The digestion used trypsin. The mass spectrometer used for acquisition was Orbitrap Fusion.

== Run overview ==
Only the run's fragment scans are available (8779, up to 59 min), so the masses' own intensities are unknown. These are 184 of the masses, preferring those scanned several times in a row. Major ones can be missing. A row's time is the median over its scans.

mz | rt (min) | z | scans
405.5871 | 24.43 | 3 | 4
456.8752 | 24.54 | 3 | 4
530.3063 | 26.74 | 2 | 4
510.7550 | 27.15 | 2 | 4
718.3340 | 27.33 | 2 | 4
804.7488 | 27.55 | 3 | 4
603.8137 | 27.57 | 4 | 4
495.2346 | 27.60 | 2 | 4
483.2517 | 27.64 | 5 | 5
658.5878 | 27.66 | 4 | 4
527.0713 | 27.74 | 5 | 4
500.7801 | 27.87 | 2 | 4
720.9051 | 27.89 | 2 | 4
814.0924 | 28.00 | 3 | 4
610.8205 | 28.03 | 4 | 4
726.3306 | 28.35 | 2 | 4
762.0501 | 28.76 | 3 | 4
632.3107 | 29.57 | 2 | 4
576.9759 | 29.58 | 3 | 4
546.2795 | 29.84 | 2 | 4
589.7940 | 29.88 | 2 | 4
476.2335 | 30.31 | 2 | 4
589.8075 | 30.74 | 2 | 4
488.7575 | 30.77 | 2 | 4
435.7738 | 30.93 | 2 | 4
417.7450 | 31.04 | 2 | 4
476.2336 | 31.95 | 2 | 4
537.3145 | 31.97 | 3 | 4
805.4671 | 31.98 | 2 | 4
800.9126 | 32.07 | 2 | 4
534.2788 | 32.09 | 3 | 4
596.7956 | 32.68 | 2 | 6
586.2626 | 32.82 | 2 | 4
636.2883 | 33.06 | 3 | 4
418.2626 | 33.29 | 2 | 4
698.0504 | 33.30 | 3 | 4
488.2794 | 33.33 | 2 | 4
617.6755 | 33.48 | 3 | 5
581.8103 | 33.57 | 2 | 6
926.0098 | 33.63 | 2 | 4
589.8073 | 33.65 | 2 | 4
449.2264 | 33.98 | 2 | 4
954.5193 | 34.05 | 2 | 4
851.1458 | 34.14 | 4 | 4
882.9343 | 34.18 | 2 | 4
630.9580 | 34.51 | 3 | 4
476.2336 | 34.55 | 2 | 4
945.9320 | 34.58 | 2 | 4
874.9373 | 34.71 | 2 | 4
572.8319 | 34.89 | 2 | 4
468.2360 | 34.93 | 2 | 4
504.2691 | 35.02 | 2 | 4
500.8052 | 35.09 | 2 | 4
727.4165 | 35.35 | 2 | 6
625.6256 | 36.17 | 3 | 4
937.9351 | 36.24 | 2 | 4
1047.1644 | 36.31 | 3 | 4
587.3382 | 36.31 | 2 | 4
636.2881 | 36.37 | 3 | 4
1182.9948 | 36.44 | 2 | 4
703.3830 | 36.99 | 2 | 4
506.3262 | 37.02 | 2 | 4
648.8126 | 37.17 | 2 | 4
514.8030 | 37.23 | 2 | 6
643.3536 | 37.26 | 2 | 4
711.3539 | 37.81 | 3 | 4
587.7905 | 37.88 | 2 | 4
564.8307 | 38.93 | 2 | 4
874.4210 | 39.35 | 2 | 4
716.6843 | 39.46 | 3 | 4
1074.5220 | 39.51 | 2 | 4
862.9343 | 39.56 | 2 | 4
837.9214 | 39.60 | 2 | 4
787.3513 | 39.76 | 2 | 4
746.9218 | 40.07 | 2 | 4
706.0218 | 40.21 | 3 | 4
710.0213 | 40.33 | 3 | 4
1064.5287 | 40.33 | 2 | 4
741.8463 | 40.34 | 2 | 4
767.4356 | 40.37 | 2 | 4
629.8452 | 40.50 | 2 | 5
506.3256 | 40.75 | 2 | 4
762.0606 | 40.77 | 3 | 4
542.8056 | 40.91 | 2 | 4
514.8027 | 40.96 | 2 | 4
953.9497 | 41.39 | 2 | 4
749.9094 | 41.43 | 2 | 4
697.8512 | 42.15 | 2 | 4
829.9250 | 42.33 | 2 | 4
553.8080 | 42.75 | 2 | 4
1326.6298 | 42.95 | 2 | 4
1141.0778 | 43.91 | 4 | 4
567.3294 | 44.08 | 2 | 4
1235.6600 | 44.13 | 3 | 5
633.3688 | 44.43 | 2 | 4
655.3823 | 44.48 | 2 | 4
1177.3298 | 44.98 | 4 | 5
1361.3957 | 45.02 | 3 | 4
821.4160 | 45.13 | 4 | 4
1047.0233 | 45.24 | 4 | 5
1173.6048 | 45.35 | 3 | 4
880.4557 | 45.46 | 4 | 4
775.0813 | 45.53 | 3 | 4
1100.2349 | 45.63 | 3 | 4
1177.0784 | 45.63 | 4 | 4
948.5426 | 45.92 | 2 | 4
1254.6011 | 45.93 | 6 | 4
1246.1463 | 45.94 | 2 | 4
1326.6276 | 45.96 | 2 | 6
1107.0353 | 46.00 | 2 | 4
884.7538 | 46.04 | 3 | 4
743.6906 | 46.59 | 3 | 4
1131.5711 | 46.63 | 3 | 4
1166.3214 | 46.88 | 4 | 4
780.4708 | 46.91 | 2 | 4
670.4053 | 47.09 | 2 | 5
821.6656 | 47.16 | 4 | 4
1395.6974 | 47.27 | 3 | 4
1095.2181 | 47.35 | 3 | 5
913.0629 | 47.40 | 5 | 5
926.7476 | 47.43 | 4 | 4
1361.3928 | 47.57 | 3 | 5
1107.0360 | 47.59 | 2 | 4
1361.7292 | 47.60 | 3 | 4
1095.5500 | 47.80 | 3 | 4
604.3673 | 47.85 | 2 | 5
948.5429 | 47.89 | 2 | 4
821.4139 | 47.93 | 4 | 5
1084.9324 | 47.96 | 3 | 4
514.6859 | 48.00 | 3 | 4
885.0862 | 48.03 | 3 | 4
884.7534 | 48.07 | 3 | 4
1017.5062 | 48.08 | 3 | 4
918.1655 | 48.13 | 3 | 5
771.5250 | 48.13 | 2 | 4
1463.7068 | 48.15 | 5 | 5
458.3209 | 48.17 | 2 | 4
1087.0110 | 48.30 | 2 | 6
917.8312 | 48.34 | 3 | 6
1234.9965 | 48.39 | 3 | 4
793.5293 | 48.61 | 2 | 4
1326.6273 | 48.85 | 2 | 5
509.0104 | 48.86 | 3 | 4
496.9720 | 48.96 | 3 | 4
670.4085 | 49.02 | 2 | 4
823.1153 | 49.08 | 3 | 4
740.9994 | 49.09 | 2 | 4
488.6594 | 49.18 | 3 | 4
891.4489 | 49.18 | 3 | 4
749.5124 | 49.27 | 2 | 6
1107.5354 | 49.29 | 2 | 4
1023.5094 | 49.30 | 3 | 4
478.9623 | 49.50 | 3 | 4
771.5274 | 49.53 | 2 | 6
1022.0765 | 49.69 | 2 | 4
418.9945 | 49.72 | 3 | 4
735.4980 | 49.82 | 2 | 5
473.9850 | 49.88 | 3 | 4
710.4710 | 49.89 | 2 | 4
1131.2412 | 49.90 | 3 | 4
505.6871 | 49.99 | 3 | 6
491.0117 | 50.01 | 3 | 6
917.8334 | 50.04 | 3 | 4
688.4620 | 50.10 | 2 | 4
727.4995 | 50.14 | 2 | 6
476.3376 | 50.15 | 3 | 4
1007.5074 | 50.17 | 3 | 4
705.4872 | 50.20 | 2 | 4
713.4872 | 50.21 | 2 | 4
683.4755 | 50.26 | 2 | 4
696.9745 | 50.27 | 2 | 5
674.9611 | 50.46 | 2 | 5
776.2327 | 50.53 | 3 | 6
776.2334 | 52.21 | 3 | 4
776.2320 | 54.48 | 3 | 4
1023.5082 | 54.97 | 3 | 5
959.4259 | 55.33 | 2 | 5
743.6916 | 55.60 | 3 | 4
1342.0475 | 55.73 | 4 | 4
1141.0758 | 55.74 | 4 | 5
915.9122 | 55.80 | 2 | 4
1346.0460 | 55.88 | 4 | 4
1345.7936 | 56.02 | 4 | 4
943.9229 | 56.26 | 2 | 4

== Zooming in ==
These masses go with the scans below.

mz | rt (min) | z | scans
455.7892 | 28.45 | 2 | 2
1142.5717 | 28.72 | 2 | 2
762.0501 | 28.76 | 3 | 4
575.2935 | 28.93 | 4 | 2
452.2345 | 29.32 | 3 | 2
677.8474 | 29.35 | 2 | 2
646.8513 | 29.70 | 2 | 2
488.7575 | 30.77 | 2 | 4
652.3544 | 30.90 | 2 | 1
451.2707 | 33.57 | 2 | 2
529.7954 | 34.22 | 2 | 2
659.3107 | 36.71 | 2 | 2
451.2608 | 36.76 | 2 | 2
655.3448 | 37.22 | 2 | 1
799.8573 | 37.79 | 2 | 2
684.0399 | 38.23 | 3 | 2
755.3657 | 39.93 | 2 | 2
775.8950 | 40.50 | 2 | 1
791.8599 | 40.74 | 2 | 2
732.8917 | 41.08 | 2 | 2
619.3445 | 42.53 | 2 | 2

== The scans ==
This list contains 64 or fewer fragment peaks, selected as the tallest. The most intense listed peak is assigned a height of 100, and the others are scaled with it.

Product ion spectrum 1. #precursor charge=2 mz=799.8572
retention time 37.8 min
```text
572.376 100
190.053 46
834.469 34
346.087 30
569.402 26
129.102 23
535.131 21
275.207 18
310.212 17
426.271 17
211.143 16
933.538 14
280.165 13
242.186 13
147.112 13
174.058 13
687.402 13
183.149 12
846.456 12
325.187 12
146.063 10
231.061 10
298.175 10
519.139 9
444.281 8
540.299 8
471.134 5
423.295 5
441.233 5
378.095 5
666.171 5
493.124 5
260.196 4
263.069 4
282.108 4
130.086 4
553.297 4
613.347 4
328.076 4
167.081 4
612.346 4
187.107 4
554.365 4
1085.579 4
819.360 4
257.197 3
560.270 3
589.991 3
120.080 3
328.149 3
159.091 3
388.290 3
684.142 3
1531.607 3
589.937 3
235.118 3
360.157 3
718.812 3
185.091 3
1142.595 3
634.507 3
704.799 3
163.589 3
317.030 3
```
Proposed peptide: [+42.0106]-MDDDM[+15.9949]VFDPSLKK (fairly high); or [+42.0106]-M[+15.9949]DDDMVFDPSLKK (very low)
Fragments explained for the leading candidate: 120.08 -> imm F | 129.10 -> y1-H2O | 130.09 -> y1-NH3 | 146.06 -> a1 | 147.11 -> y1 | 174.06 -> b1 | 257.20 -> y2-H2O | 275.21 -> y2 | 280.17 -> internal PSL-H2O | 298.18 -> internal PSL | 346.09 -> internal DDD | 360.16 -> internal FDP | 378.10 -> internal DDM[+15.9949] | 388.29 -> y3 | 426.27 -> internal PSLK | 493.12 -> internal DDDM[+15.9949] | 519.14 -> b4 | 554.37 -> y5-H2O | 572.38 -> y5 | 666.17 -> b5 | 687.40 -> y6 | 834.47 -> y7 | 933.54 -> y8

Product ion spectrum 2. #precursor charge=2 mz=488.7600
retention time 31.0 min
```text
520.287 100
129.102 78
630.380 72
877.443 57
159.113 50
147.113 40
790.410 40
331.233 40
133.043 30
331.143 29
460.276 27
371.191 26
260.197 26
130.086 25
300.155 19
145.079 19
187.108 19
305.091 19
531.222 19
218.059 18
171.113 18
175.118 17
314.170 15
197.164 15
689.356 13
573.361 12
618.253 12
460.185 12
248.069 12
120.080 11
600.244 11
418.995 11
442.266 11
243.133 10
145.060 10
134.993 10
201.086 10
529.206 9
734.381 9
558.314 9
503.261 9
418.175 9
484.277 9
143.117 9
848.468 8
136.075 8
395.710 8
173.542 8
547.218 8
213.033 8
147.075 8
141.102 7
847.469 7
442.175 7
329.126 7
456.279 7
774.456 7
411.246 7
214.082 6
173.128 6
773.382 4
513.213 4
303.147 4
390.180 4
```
Proposed peptide: VSC[+57.0215]GLEALK (high)
Peaks accounted for: 129.10 -> y1-H2O | 130.09 -> y1-NH3 | 133.04 -> imm C(cam) | 147.11 -> y1 | 159.11 -> a2 | 187.11 -> b2 | 260.20 -> y2 | 300.16 -> internal GLE | 305.09 -> internal SC[+57.0215]G | 314.17 -> internal LEA | 329.13 -> b3-H2O | 331.14 -> internal C[+57.0215]GL | 331.23 -> y3 | 371.19 -> internal GLEA | 395.71 -> y7^2+ | 418.18 -> internal SC[+57.0215]GL | 442.27 -> y4-H2O | 460.19 -> internal C[+57.0215]GLE | 460.28 -> y4 | 573.36 -> y5 | 630.38 -> y6 | 773.38 -> y7-NH3 | 790.41 -> y7 | 877.44 -> y8

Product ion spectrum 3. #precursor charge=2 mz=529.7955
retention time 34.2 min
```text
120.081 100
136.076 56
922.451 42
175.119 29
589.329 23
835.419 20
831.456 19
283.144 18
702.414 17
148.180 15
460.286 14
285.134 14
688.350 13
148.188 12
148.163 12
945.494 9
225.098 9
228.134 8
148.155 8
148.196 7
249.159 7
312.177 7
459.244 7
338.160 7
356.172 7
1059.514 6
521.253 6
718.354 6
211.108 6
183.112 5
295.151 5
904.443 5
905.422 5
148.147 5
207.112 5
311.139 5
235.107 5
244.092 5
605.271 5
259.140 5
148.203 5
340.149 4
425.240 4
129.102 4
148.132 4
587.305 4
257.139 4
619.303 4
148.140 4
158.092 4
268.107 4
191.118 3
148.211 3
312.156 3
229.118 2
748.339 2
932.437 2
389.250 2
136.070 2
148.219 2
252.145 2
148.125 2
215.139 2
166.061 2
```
Proposed peptide: LNELEAITR (high)
Peaks accounted for: 158.09 -> y1-NH3 | 175.12 -> y1 | 211.11 -> b2-NH3 | 228.13 -> b2 | 259.14 -> y2-NH3 | 340.15 -> b3-NH3 | 389.25 -> y3 | 460.29 -> y4 | 589.33 -> y5 | 702.41 -> y6 | 831.46 -> y7 | 945.49 -> y8
Probable second peptide in the scan: FYAFHSFTQFHR [z=3] - 311.14 -> b2 | 312.18 -> y2 | 459.24 -> y3 | 587.31 -> y4 | 688.35 -> y5 | 835.42 -> y6 | 922.45 -> y7 | 1059.51 -> y8

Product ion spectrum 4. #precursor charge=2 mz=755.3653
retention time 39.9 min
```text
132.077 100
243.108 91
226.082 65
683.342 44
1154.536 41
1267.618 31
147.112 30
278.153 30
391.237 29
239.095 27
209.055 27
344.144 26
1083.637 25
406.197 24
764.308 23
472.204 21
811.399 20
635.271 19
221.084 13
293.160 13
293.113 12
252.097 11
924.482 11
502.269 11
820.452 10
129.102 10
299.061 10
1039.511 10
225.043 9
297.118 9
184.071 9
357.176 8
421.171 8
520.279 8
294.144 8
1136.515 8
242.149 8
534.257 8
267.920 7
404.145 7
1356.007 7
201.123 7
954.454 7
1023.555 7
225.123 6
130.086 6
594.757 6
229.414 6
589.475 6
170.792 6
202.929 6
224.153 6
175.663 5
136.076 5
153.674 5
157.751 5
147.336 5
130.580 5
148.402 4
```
Proposed peptide: NQIDDLQYELMK (high)
Peaks accounted for: 129.10 -> y1-H2O | 130.09 -> y1-NH3 | 136.08 -> imm Y | 147.11 -> y1 | 226.08 -> b2-NH3 | 242.15 -> internal QI | 243.11 -> b2 | 278.15 -> y2 | 293.11 -> internal YE | 344.14 -> internal IDD | 357.18 -> internal QID | 391.24 -> y3 | 406.20 -> internal YEL | 421.17 -> internal QYE | 472.20 -> internal QIDD | 502.27 -> y4-H2O | 520.28 -> y4 | 534.26 -> internal LQYE | 683.34 -> y5 | 811.40 -> y6 | 924.48 -> y7 | 1039.51 -> y8 | 1154.54 -> y9 | 1267.62 -> y10

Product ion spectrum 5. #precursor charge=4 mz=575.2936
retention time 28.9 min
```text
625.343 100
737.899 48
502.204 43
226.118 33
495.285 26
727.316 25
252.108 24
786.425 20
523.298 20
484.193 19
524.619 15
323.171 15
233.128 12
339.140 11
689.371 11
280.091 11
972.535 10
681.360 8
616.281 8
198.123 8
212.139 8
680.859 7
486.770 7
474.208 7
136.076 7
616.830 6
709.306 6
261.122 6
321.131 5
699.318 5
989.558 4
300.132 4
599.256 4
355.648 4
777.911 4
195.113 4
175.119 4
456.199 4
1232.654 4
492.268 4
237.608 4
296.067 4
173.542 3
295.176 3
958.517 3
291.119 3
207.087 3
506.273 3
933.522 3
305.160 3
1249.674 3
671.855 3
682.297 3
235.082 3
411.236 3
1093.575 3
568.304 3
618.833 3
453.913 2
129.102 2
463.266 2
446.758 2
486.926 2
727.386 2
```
Proposed peptide: HNSYPQPPQPYPAQR[+14.0157]PPGPR (fairly high)
Peaks accounted for: 136.08 -> imm Y | 175.12 -> y1 | 195.11 -> internal PP | 198.12 -> internal PQ-CO | 226.12 -> internal PQ | 233.13 -> internal YP-CO | 235.08 -> b2-NH3 | 252.11 -> b2 | 261.12 -> internal YP | 300.13 -> b5^2+ | 321.13 -> b3-H2O | 323.17 -> internal PQP | 339.14 -> b3 | 355.65 -> b6-NH3^2+ | 411.24 -> y7^2+ | 446.76 -> y8^2+ | 474.21 -> a4 | 484.19 -> b4-H2O | 486.77 -> y9-NH3^2+ | 492.27 -> y13^3+ | 495.29 -> y9^2+ | 502.20 -> b4 | 506.27 -> y5-NH3 | 523.30 -> y5 | 524.62 -> y14^3+ | 568.30 -> y10-NH3^2+ | 599.26 -> b5 | 616.83 -> y11-NH3^2+ | 625.34 -> y11^2+ | 680.86 -> y12-NH3^2+ | 681.36 -> y12-NH3^2+ 13C | 689.37 -> y12^2+ | 699.32 -> a6 | 709.31 -> b6-H2O | 727.32 -> b6 | 727.39 -> internal PYPAQR[+14.0157] | 737.90 -> y13^2+ | 777.91 -> y14-NH3^2+ | 786.43 -> y14^2+ | 972.54 -> y9-NH3 | 989.56 -> y9 | 1232.65 -> y11-NH3 | 1249.67 -> y11

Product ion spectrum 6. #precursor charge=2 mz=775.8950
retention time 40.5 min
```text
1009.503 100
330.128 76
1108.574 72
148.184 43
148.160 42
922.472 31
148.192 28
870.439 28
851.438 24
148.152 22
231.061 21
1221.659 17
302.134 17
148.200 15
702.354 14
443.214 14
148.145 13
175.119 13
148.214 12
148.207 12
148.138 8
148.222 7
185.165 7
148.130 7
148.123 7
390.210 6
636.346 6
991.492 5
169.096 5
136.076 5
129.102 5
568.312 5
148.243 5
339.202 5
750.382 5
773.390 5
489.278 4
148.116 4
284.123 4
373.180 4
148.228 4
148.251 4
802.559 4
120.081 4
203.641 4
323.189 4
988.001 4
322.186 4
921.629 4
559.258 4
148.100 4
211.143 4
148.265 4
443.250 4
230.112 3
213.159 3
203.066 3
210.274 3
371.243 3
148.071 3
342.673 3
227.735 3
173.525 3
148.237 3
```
Proposed peptide: DDVIVSATNFVSQR (high)
Peaks accounted for: 120.08 -> imm F | 175.12 -> y1 | 185.17 -> internal VI-CO | 203.07 -> a2 | 213.16 -> internal VI | 231.06 -> b2 | 302.13 -> a3 | 330.13 -> b3 | 373.18 -> y3-NH3 | 390.21 -> y3 | 443.21 -> b4 | 489.28 -> y4 | 636.35 -> y5 | 750.38 -> y6 | 851.44 -> y7 | 922.47 -> y8 | 991.49 -> y9-H2O | 1009.50 -> y9 | 1108.57 -> y10 | 1221.66 -> y11

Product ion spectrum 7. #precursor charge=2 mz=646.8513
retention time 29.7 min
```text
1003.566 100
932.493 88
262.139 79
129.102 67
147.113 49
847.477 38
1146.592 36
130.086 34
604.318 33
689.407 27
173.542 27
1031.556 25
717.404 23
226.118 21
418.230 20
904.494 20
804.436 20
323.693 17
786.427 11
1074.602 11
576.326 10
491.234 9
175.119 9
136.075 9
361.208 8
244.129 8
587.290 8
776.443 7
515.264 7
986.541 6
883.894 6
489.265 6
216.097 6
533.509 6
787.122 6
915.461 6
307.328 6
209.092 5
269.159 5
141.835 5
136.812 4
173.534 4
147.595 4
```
Proposed peptide: RGNYILSAGVDK (high)
Peaks accounted for: 129.10 -> y1-H2O | 130.09 -> y1-NH3 | 136.08 -> imm Y | 147.11 -> y1 | 216.10 -> internal SAG | 244.13 -> y2-H2O | 262.14 -> y2 | 361.21 -> y3 | 418.23 -> y4 | 489.27 -> y5 | 491.23 -> b4 | 576.33 -> a5 | 587.29 -> b5-NH3 | 604.32 -> b5 | 689.41 -> a6 | 717.40 -> b6 | 776.44 -> a7 | 786.43 -> b7-H2O | 804.44 -> b7 | 904.49 -> a9 | 915.46 -> b9-NH3 | 932.49 -> b9 | 1003.57 -> a10 | 1031.56 -> b10 | 1146.59 -> b11

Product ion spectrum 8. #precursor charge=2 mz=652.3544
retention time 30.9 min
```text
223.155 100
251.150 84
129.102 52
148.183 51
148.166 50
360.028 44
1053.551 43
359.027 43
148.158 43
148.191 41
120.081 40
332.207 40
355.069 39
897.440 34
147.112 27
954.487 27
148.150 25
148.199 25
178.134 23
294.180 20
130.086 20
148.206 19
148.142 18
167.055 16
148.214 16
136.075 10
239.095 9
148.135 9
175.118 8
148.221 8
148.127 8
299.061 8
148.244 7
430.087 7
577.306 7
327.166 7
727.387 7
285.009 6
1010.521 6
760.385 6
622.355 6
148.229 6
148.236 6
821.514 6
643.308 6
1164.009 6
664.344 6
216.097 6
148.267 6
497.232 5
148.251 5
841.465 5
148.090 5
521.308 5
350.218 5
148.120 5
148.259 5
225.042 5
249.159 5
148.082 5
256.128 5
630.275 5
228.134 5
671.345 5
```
Proposed peptide: HLVGSTSTNIFK (high)
Peaks accounted for: 120.08 -> imm F | 129.10 -> y1-H2O | 130.09 -> y1-NH3 | 147.11 -> y1 | 223.16 -> a2 | 251.15 -> b2 | 294.18 -> y2 | 332.21 -> b3-H2O | 350.22 -> b3 | 521.31 -> y4 | 577.31 -> b6-H2O | 622.36 -> y5 | 664.34 -> b7-H2O | 897.44 -> b9 | 954.49 -> y9 | 1010.52 -> b10 | 1053.55 -> y10

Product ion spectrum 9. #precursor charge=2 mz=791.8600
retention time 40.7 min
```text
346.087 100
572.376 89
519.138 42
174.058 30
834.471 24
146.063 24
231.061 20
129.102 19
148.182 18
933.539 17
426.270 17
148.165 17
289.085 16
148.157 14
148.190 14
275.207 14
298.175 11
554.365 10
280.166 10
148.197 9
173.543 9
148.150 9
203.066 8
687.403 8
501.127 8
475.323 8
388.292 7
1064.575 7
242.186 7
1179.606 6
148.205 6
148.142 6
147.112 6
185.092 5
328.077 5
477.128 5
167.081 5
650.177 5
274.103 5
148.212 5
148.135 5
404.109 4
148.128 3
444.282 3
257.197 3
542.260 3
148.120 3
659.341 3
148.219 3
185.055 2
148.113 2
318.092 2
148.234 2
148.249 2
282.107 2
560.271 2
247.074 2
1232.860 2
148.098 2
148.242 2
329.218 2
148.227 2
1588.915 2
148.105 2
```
Against scan 1, this peptide measures about 15.99 Da lighter. The peaks in common include that scan's b4, y1, y2, y3, y5, y6, y7 and y8. Moved by the same mass: scan 1's b5 to 650.18.
Proposed peptide: [+42.0106]-MDDDMVFDPSLKK (high)
Peaks accounted for: 129.10 -> y1-H2O | 146.06 -> a1 | 147.11 -> y1 | 167.08 -> internal PS-H2O | 174.06 -> b1 | 185.09 -> internal PS | 203.07 -> internal DD-CO | 231.06 -> internal DD | 242.19 -> internal LK | 247.07 -> internal DM | 257.20 -> y2-H2O | 275.21 -> y2 | 280.17 -> internal PSL-H2O | 289.09 -> b2 | 298.18 -> internal PSL | 329.22 -> internal SLK | 346.09 -> internal DDD | 388.29 -> y3 | 404.11 -> b3 | 426.27 -> internal PSLK | 475.32 -> y4 | 477.13 -> internal DDDM | 501.13 -> b4-H2O | 519.14 -> b4 | 554.37 -> y5-H2O | 572.38 -> y5 | 650.18 -> b5 | 687.40 -> y6 | 834.47 -> y7 | 933.54 -> y8 | 1064.58 -> y9 | 1179.61 -> y10

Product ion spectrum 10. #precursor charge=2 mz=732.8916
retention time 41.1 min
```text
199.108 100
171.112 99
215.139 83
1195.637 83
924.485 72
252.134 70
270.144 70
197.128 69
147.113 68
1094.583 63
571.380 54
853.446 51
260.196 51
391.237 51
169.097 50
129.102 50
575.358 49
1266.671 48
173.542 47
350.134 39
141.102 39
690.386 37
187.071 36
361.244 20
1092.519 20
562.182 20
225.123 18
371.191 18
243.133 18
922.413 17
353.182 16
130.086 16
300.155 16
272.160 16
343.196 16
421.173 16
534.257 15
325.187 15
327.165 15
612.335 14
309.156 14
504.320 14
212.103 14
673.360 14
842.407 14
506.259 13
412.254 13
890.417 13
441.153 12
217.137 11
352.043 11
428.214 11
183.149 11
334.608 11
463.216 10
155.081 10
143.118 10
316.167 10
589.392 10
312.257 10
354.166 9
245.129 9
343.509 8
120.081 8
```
Proposed peptide: TPATGLAYDALMLK (high)
Peaks accounted for: 129.10 -> y1-H2O | 130.09 -> y1-NH3 | 141.10 -> internal PA-CO | 147.11 -> y1 | 169.10 -> internal PA | 171.11 -> a2 | 187.07 -> internal DA | 199.11 -> b2 | 217.14 -> internal LM-CO | 245.13 -> internal LM | 252.13 -> b3-H2O | 260.20 -> y2 | 270.14 -> b3 | 272.16 -> internal TGL | 300.16 -> internal DAL | 316.17 -> internal ALM | 327.17 -> internal PATG | 343.20 -> a4 | 350.13 -> internal AYD | 353.18 -> b4-H2O | 371.19 -> b4 | 391.24 -> y3 | 421.17 -> internal AYDA | 428.21 -> b5 | 463.22 -> internal LAYD | 504.32 -> y4 | 575.36 -> y5 | 612.34 -> b7 | 673.36 -> y6-NH3 | 690.39 -> y6 | 853.45 -> y7 | 890.42 -> b9 | 924.49 -> y8 | 1094.58 -> y10 | 1195.64 -> y11 | 1266.67 -> y12

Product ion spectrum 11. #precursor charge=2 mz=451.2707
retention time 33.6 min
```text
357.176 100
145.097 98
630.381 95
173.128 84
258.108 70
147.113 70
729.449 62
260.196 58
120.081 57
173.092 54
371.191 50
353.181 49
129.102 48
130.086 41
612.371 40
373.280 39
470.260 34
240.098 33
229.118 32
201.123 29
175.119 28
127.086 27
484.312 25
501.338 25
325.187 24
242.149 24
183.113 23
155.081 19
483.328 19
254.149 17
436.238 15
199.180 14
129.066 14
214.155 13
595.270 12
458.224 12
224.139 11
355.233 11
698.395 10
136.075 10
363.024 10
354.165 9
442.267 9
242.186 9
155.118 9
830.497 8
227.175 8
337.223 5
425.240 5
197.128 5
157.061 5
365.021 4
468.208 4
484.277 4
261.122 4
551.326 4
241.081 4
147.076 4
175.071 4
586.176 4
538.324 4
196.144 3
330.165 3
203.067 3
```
Proposed peptide: ATVEQLLK (high)
Peaks accounted for: 129.10 -> y1-H2O | 130.09 -> y1-NH3 | 145.10 -> a2 | 147.11 -> y1 | 155.08 -> b2-H2O | 173.09 -> b2 | 173.13 -> internal TV-CO | 183.11 -> internal TV-H2O | 199.18 -> internal LL-CO | 201.12 -> internal TV | 214.16 -> internal QL-CO | 227.18 -> internal LL | 229.12 -> internal VE | 240.10 -> internal EQ-H2O | 242.15 -> internal QL | 242.19 -> y2-H2O | 254.15 -> b3-H2O | 258.11 -> internal EQ | 260.20 -> y2 | 330.17 -> internal TVE | 353.18 -> internal EQL-H2O | 355.23 -> internal QLL | 357.18 -> internal VEQ | 371.19 -> internal EQL | 373.28 -> y3 | 442.27 -> precursor-H2O^2+ | 458.22 -> internal TVEQ | 470.26 -> internal VEQL | 483.33 -> y4-H2O | 484.28 -> internal EQLL | 484.31 -> y4-NH3 | 501.34 -> y4 | 612.37 -> y5-H2O | 630.38 -> y5 | 729.45 -> y6 | 830.50 -> y7

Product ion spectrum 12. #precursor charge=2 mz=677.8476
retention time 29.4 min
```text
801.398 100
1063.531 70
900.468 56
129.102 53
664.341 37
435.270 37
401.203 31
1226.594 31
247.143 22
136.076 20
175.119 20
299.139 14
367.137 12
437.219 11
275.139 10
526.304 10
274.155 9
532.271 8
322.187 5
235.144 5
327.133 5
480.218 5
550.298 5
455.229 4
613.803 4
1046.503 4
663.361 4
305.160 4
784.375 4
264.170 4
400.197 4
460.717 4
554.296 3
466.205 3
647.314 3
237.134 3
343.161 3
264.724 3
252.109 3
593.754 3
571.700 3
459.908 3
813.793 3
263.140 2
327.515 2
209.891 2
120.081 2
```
Proposed peptide: KYYVHNDIFR (high)
Peaks accounted for: 120.08 -> imm F | 136.08 -> imm Y | 175.12 -> y1 | 235.14 -> internal YV-CO | 237.13 -> internal VH | 252.11 -> internal HN | 263.14 -> internal YV | 264.17 -> a2 | 274.16 -> b2-H2O | 275.14 -> b2-NH3 | 299.14 -> internal YY-CO | 305.16 -> y2-NH3 | 322.19 -> y2 | 327.13 -> internal YY | 343.16 -> internal NDI | 367.14 -> internal HND | 400.20 -> internal YVH | 401.20 -> y6^2+ | 435.27 -> y3 | 437.22 -> b3-H2O | 455.23 -> b3 | 460.72 -> b7^2+ | 466.21 -> internal VHND | 480.22 -> internal HNDI | 526.30 -> a4 | 532.27 -> y8^2+ | 550.30 -> y4 | 554.30 -> b4 | 613.80 -> y9^2+ | 647.31 -> y5-NH3 | 664.34 -> y5 | 784.38 -> y6-NH3 | 801.40 -> y6 | 900.47 -> y7 | 1046.50 -> y8-NH3 | 1063.53 -> y8 | 1226.59 -> y9

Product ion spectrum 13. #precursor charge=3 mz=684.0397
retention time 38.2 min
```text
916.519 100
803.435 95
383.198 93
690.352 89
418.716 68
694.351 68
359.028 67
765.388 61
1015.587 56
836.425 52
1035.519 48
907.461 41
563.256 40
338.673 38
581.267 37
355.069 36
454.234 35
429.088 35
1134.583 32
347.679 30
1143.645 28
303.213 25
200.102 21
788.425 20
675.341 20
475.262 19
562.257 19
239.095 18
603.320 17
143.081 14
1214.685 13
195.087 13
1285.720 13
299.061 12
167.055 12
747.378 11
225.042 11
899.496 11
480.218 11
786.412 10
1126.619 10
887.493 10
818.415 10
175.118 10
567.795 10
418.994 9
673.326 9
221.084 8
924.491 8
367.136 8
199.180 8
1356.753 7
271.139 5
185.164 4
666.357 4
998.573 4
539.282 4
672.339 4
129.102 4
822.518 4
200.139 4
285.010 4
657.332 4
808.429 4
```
Proposed peptide: HGGDLTLAAAQVLLSQGDRK (high)
Peaks accounted for: 129.10 -> y1-H2O | 143.08 -> internal AA | 195.09 -> b2 | 200.10 -> internal AQ | 271.14 -> internal AAQ | 303.21 -> y2 | 338.67 -> b7-H2O^2+ | 347.68 -> b7^2+ | 367.14 -> b4 | 383.20 -> b8^2+ | 418.72 -> b9^2+ | 454.23 -> b10^2+ | 475.26 -> y4 | 480.22 -> b5 | 563.26 -> b6-H2O | 567.80 -> b12^2+ | 581.27 -> b6 | 603.32 -> y5 | 666.36 -> a7 | 672.34 -> y6-H2O | 673.33 -> y6-NH3 | 690.35 -> y6 | 694.35 -> b7 | 747.38 -> b8-H2O | 765.39 -> b8 | 786.41 -> y7-NH3 | 788.43 -> b16^2+ | 803.44 -> y7 | 808.43 -> b17-NH3^2+ | 818.42 -> b9-H2O | 836.43 -> b9 | 899.50 -> y8-NH3 | 907.46 -> b10 | 916.52 -> y8 | 1015.59 -> y9 | 1035.52 -> b11 | 1126.62 -> y10-NH3 | 1134.58 -> b12 | 1143.65 -> y10 | 1214.69 -> y11 | 1285.72 -> y12 | 1356.75 -> y13

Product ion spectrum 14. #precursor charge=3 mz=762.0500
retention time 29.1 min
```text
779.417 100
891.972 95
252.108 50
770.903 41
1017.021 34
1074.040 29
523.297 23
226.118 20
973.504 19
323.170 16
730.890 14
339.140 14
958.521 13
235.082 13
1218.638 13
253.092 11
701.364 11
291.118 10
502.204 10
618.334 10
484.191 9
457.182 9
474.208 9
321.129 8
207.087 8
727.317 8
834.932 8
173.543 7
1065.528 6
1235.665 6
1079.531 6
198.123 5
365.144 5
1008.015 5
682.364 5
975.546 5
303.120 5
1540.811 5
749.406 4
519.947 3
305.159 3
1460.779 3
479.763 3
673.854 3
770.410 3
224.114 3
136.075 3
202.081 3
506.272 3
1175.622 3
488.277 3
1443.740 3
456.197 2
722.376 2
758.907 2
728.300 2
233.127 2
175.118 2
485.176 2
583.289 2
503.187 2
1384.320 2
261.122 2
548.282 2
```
Relative to scan 5, this peptide measures about 14.02 Da lighter. Shared peaks include that scan's b2, b3, b4, b6, y1 and y5. Moved by the same mass, divided by the ion's charge: that scan's y9 to 975.55, y9^2+ to 488.28, y11 to 1235.67, y11^2+ to 618.33, y12^2+ to 682.36.
Proposed peptide: HNSYPQPPQPYPAQRPPGPR (high)
Peaks accounted for: 136.08 -> imm Y | 175.12 -> y1 | 198.12 -> internal PQ-CO | 202.08 -> internal NS | 224.11 -> a2 | 226.12 -> internal PQ | 233.13 -> internal YP-CO | 235.08 -> b2-NH3 | 252.11 -> b2 | 261.12 -> internal YP | 321.13 -> b3-H2O | 323.17 -> internal PQP | 339.14 -> b3 | 365.14 -> internal NSY | 474.21 -> a4 | 479.76 -> y9-NH3^2+ | 484.19 -> b4-H2O | 485.18 -> b4-NH3 | 488.28 -> y9^2+ | 502.20 -> b4 | 506.27 -> y5-NH3 | 523.30 -> y5 | 548.28 -> internal PQPPQ | 583.29 -> internal PPQPY | 618.33 -> y11^2+ | 673.85 -> y12-NH3^2+ | 682.36 -> y12^2+ | 722.38 -> y13-NH3^2+ | 727.32 -> b6 | 730.89 -> y13^2+ | 770.90 -> y14-NH3^2+ | 779.42 -> y14^2+ | 834.93 -> y15-NH3^2+ | 891.97 -> y16^2+ | 958.52 -> y9-NH3 | 973.50 -> y17^2+ | 975.55 -> y9 | 1008.02 -> y18-H2O^2+ | 1017.02 -> y18^2+ | 1065.53 -> y19-NH3^2+ | 1074.04 -> y19^2+ | 1218.64 -> y11-NH3 | 1235.67 -> y11 | 1443.74 -> y13-NH3 | 1460.78 -> y13 | 1540.81 -> y14-NH3

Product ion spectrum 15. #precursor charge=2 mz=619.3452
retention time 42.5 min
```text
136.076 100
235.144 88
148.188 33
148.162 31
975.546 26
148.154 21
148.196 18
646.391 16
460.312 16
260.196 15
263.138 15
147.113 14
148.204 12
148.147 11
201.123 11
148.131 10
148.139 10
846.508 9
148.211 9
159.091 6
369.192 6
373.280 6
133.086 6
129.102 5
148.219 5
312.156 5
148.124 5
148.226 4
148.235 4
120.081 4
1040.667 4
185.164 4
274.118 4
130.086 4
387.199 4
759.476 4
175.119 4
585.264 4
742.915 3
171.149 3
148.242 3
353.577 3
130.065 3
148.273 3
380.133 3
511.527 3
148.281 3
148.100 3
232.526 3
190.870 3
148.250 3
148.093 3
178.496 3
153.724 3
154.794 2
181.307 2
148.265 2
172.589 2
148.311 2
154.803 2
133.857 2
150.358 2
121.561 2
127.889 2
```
Proposed peptide: YVESIWSLLK (high)
Peaks accounted for: 129.10 -> y1-H2O | 130.09 -> y1-NH3 | 136.08 -> imm Y | 147.11 -> y1 | 159.09 -> imm W | 201.12 -> internal SI | 235.14 -> a2 | 260.20 -> y2 | 263.14 -> b2 | 274.12 -> internal WS | 369.19 -> internal SIW-H2O | 373.28 -> y3 | 387.20 -> internal SIW | 460.31 -> y4 | 646.39 -> y5 | 759.48 -> y6 | 846.51 -> y7 | 975.55 -> y8

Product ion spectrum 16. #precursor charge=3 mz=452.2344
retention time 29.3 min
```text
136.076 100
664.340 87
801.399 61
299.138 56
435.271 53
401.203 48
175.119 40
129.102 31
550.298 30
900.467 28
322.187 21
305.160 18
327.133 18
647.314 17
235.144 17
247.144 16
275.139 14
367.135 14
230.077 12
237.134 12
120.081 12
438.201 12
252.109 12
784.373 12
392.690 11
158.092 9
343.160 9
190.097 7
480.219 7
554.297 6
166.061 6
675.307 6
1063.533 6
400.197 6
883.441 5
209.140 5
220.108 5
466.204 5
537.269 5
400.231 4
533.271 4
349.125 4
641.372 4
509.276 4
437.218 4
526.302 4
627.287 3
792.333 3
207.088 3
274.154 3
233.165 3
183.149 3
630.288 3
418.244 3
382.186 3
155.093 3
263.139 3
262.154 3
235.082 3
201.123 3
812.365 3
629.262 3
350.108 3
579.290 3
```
Same neutral mass as scan 12, in a different charge state and at about the same time. Shared peaks include that scan's y2, y3, y4, y5, y6, y6^2+, y7 and y8.
Proposed peptide: KYYVHNDIFR (high)
Peaks accounted for: 120.08 -> imm F | 136.08 -> imm Y | 158.09 -> y1-NH3 | 175.12 -> y1 | 209.14 -> internal VH-CO | 230.08 -> internal ND | 235.14 -> internal YV-CO | 237.13 -> internal VH | 252.11 -> internal HN | 263.14 -> internal YV | 274.15 -> b2-H2O | 275.14 -> b2-NH3 | 299.14 -> internal YY-CO | 305.16 -> y2-NH3 | 322.19 -> y2 | 327.13 -> internal YY | 343.16 -> internal NDI | 367.14 -> internal HND | 392.69 -> y6-NH3^2+ | 400.20 -> internal YVH | 401.20 -> y6^2+ | 418.24 -> y3-NH3 | 435.27 -> y3 | 437.22 -> b3-H2O | 438.20 -> b3-NH3 | 466.20 -> internal VHND | 480.22 -> internal HNDI | 526.30 -> a4 | 533.27 -> y4-NH3 | 537.27 -> b4-NH3 | 550.30 -> y4 | 554.30 -> b4 | 647.31 -> y5-NH3 | 664.34 -> y5 | 784.37 -> y6-NH3 | 801.40 -> y6 | 883.44 -> y7-NH3 | 900.47 -> y7 | 1063.53 -> y8

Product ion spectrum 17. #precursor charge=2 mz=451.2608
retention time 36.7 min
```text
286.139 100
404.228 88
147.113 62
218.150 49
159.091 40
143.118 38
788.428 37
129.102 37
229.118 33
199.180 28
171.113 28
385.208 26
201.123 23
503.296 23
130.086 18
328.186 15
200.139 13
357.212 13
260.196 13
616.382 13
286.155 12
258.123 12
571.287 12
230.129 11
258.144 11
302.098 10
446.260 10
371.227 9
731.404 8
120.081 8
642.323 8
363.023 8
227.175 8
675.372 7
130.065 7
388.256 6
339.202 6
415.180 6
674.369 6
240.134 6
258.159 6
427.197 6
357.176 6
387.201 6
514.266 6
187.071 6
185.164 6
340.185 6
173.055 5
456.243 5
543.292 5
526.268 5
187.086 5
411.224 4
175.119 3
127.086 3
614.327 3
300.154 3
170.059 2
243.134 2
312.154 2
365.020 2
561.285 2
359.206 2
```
Proposed peptide: LGDLVWAK (high)
Peaks accounted for: 129.10 -> y1-H2O | 130.09 -> y1-NH3 | 143.12 -> a2 | 147.11 -> y1 | 159.09 -> imm W | 171.11 -> b2 | 173.06 -> internal GD | 200.14 -> y2-H2O | 201.12 -> y2-NH3 | 218.15 -> y2 | 229.12 -> internal DL | 230.13 -> internal WA-CO | 258.12 -> internal WA | 258.14 -> a3 | 258.16 -> internal VW-CO | 286.14 -> b3 | 286.16 -> internal VW | 328.19 -> internal DLV | 385.21 -> internal GDLV | 387.20 -> y3-NH3 | 404.23 -> y3 | 503.30 -> y4 | 514.27 -> internal DLVW | 616.38 -> y5 | 731.40 -> y6 | 788.43 -> y7

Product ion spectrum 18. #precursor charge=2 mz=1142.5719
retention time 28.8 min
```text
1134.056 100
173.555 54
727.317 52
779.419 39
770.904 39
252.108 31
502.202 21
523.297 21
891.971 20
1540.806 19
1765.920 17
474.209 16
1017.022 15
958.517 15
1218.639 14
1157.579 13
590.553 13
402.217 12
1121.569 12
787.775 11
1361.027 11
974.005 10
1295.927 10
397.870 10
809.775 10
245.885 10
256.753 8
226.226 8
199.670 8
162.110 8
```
Same neutral mass as scan 14, in a different charge state and at about the same time. Recurring here: scan 14's b2, b4, b6, y5, y14^2+, y16^2+ and y18^2+.
Proposed peptide: HNSYPQPPQPYPAQRPPGPR (low)
Peaks accounted for: 252.11 -> b2 | 474.21 -> a4 | 502.20 -> b4 | 523.30 -> y5 | 727.32 -> b6 | 770.90 -> y14-NH3^2+ | 779.42 -> y14^2+ | 891.97 -> y16^2+ | 958.52 -> y9-NH3 | 1017.02 -> y18^2+ | 1121.57 -> y10-NH3 | 1134.06 -> precursor-NH3^2+ | 1218.64 -> y11-NH3 | 1540.81 -> y14-NH3 | 1765.92 -> y16-NH3

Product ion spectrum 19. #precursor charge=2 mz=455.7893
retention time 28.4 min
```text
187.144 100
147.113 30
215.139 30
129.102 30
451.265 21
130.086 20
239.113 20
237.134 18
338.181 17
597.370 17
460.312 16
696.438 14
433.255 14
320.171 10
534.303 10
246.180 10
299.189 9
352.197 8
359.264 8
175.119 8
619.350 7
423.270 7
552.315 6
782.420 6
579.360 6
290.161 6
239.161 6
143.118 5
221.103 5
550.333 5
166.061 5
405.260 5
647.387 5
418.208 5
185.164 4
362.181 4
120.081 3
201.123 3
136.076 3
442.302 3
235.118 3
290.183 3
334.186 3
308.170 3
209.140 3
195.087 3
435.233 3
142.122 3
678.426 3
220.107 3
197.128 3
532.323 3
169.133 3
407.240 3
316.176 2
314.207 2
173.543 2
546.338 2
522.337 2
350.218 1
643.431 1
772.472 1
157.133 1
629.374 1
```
Proposed peptide: TLVHTLVK (high)
Peaks accounted for: 129.10 -> y1-H2O | 130.09 -> y1-NH3 | 147.11 -> y1 | 187.14 -> a2 | 197.13 -> b2-H2O | 209.14 -> internal VH-CO | 215.14 -> b2 | 221.10 -> internal HT-H2O | 237.13 -> internal VH | 239.11 -> internal HT | 246.18 -> y2 | 290.18 -> y5-H2O^2+ | 299.19 -> y5^2+ | 314.21 -> b3 | 320.17 -> internal VHT-H2O | 334.19 -> internal HTL-H2O | 338.18 -> internal VHT | 350.22 -> internal LVH | 352.20 -> internal HTL | 359.26 -> y3 | 423.27 -> a4 | 433.26 -> b4-H2O | 442.30 -> y4-H2O | 451.27 -> b4 | 460.31 -> y4 | 534.30 -> b5-H2O | 552.32 -> b5 | 579.36 -> y5-H2O | 597.37 -> y5 | 647.39 -> b6-H2O | 678.43 -> y6-H2O | 696.44 -> y6

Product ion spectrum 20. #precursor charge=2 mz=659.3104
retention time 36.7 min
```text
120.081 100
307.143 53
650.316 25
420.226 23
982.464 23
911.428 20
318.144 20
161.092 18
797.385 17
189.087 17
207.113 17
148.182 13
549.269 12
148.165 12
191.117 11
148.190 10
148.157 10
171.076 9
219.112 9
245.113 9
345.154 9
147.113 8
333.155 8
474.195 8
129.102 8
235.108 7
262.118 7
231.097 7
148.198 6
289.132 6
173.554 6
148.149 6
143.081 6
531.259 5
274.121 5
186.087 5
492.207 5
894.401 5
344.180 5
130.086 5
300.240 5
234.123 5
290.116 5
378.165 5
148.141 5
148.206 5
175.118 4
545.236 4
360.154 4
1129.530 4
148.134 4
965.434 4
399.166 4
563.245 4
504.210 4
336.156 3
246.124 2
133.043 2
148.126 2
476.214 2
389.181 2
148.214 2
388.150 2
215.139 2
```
Proposed peptide: TSFANFTEIC[+57.0215]K (high)
Peaks accounted for: 120.08 -> imm F | 129.10 -> y1-H2O | 130.09 -> y1-NH3 | 133.04 -> imm C(cam) | 147.11 -> y1 | 161.09 -> a2 | 171.08 -> b2-H2O | 186.09 -> internal AN | 189.09 -> b2 | 191.12 -> internal FA-CO | 207.11 -> internal SF-CO | 219.11 -> internal FA | 231.10 -> internal TE | 234.12 -> internal NF-CO | 235.11 -> internal SF | 262.12 -> internal NF | 274.12 -> internal IC[+57.0215] | 289.13 -> y2-H2O | 290.12 -> y2-NH3 | 307.14 -> y2 | 318.14 -> b3-H2O | 333.16 -> internal FAN | 336.16 -> b3 | 344.18 -> internal TEI | 360.15 -> internal FTE-H2O | 378.17 -> internal FTE | 389.18 -> b4-H2O | 420.23 -> y3 | 492.21 -> internal NFTE | 504.21 -> b5-NH3 | 531.26 -> y4-H2O | 549.27 -> y4 | 650.32 -> y5 | 797.39 -> y6 | 894.40 -> y7-NH3 | 911.43 -> y7 | 965.43 -> y8-NH3 | 982.46 -> y8 | 1129.53 -> y9

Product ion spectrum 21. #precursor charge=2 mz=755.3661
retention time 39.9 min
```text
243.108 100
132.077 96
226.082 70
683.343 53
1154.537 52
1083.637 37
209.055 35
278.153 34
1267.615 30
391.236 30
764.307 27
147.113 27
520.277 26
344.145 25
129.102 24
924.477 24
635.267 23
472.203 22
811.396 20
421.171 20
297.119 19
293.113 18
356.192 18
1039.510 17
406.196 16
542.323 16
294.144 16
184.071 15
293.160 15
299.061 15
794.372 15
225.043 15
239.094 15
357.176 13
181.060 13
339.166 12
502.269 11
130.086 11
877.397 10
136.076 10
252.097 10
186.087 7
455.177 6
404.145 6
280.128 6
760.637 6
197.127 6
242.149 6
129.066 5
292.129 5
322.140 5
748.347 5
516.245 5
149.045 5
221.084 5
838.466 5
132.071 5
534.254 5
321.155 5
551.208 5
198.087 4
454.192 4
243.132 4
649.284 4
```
Same precursor as scan 4 and at about the same time. Recurring here: that scan's y3, y4, y5, y6, y7, y8, y9 and y10.
Proposed peptide: NQIDDLQYELMK (high)
Peaks accounted for: 129.10 -> y1-H2O | 130.09 -> y1-NH3 | 136.08 -> imm Y | 147.11 -> y1 | 226.08 -> b2-NH3 | 242.15 -> internal QI | 243.11 -> b2 | 243.13 -> internal EL | 278.15 -> y2 | 292.13 -> internal QY | 293.11 -> internal YE | 339.17 -> b3-NH3 | 344.15 -> internal IDD | 356.19 -> b3 | 357.18 -> internal QID | 391.24 -> y3 | 406.20 -> internal YEL | 421.17 -> internal QYE | 454.19 -> b4-NH3 | 472.20 -> internal QIDD | 502.27 -> y4-H2O | 520.28 -> y4 | 534.25 -> internal LQYE | 683.34 -> y5 | 794.37 -> y6-NH3 | 811.40 -> y6 | 924.48 -> y7 | 1039.51 -> y8 | 1154.54 -> y9 | 1267.62 -> y10

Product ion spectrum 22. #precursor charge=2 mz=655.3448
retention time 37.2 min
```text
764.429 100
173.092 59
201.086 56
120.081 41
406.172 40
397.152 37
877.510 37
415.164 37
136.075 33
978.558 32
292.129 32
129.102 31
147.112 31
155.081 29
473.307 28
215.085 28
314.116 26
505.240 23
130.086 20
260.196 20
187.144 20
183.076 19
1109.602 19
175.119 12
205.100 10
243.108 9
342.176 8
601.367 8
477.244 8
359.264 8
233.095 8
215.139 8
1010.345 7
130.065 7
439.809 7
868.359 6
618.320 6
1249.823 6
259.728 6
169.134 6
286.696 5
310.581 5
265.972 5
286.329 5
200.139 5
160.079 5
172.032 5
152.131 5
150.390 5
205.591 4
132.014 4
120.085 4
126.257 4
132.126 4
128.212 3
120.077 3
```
Proposed peptide: EAMTIYQNVLK (high)
Peaks accounted for: 129.10 -> y1-H2O | 130.09 -> y1-NH3 | 136.08 -> imm Y | 147.11 -> y1 | 173.09 -> a2 | 183.08 -> b2-H2O | 187.14 -> internal TI-CO | 201.09 -> b2 | 205.10 -> internal MT-CO | 215.09 -> internal MT-H2O | 215.14 -> internal TI | 233.10 -> internal MT | 243.11 -> internal QN | 260.20 -> y2 | 292.13 -> internal YQ | 314.12 -> b3-H2O | 342.18 -> internal QNV | 359.26 -> y3 | 406.17 -> internal YQN | 415.16 -> b4-H2O | 473.31 -> y4 | 505.24 -> internal YQNV | 601.37 -> y5 | 764.43 -> y6 | 877.51 -> y7 | 978.56 -> y8 | 1109.60 -> y9

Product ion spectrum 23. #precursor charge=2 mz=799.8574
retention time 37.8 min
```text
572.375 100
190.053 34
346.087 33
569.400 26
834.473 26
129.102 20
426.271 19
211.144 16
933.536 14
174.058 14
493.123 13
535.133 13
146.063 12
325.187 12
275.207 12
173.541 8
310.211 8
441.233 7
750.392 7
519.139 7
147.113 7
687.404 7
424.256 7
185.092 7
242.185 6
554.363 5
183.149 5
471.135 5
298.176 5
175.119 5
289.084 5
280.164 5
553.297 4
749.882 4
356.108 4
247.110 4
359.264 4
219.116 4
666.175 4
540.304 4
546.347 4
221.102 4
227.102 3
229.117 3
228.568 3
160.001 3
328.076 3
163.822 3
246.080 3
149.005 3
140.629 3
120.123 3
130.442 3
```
Same precursor as scan 1 and at about the same time. Recurring here: scan 1's b4, b5, y1, y2, y5, y6, y7 and y8.
Proposed peptide: [+42.0106]-MDDDM[+15.9949]VFDPSLKK (fairly high)
Peaks accounted for: 129.10 -> y1-H2O | 146.06 -> a1 | 147.11 -> y1 | 174.06 -> b1 | 275.21 -> y2 | 280.16 -> internal PSL-H2O | 289.08 -> b2 | 298.18 -> internal PSL | 346.09 -> internal DDD | 426.27 -> internal PSLK | 493.12 -> internal DDDM[+15.9949] | 519.14 -> b4 | 554.36 -> y5-H2O | 572.38 -> y5 | 666.18 -> b5 | 687.40 -> y6 | 834.47 -> y7 | 933.54 -> y8

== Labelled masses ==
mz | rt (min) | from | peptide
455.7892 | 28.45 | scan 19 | TLVHTLVK
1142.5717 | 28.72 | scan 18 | HNSYPQPPQPYPAQRPPGPR (uncertain)
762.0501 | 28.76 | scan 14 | HNSYPQPPQPYPAQRPPGPR
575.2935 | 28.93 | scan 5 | HNSYPQPPQPYPAQR[+14.0157]PPGPR
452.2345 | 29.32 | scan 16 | KYYVHNDIFR
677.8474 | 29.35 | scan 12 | KYYVHNDIFR
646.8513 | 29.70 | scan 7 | RGNYILSAGVDK
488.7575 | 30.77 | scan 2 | VSC[+57.0215]GLEALK
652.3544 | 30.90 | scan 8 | HLVGSTSTNIFK
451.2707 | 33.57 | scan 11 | ATVEQLLK
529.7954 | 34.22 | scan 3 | LNELEAITR
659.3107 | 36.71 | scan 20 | TSFANFTEIC[+57.0215]K
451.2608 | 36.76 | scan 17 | LGDLVWAK
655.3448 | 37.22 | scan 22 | EAMTIYQNVLK
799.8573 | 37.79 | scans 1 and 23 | [+42.0106]-MDDDM[+15.9949]VFDPSLKK
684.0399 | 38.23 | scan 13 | HGGDLTLAAAQVLLSQGDRK
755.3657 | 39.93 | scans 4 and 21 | NQIDDLQYELMK
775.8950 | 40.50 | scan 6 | DDVIVSATNFVSQR
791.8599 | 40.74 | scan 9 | [+42.0106]-MDDDMVFDPSLKK
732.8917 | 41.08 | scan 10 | TPATGLAYDALMLK
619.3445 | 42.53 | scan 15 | YVESIWSLLK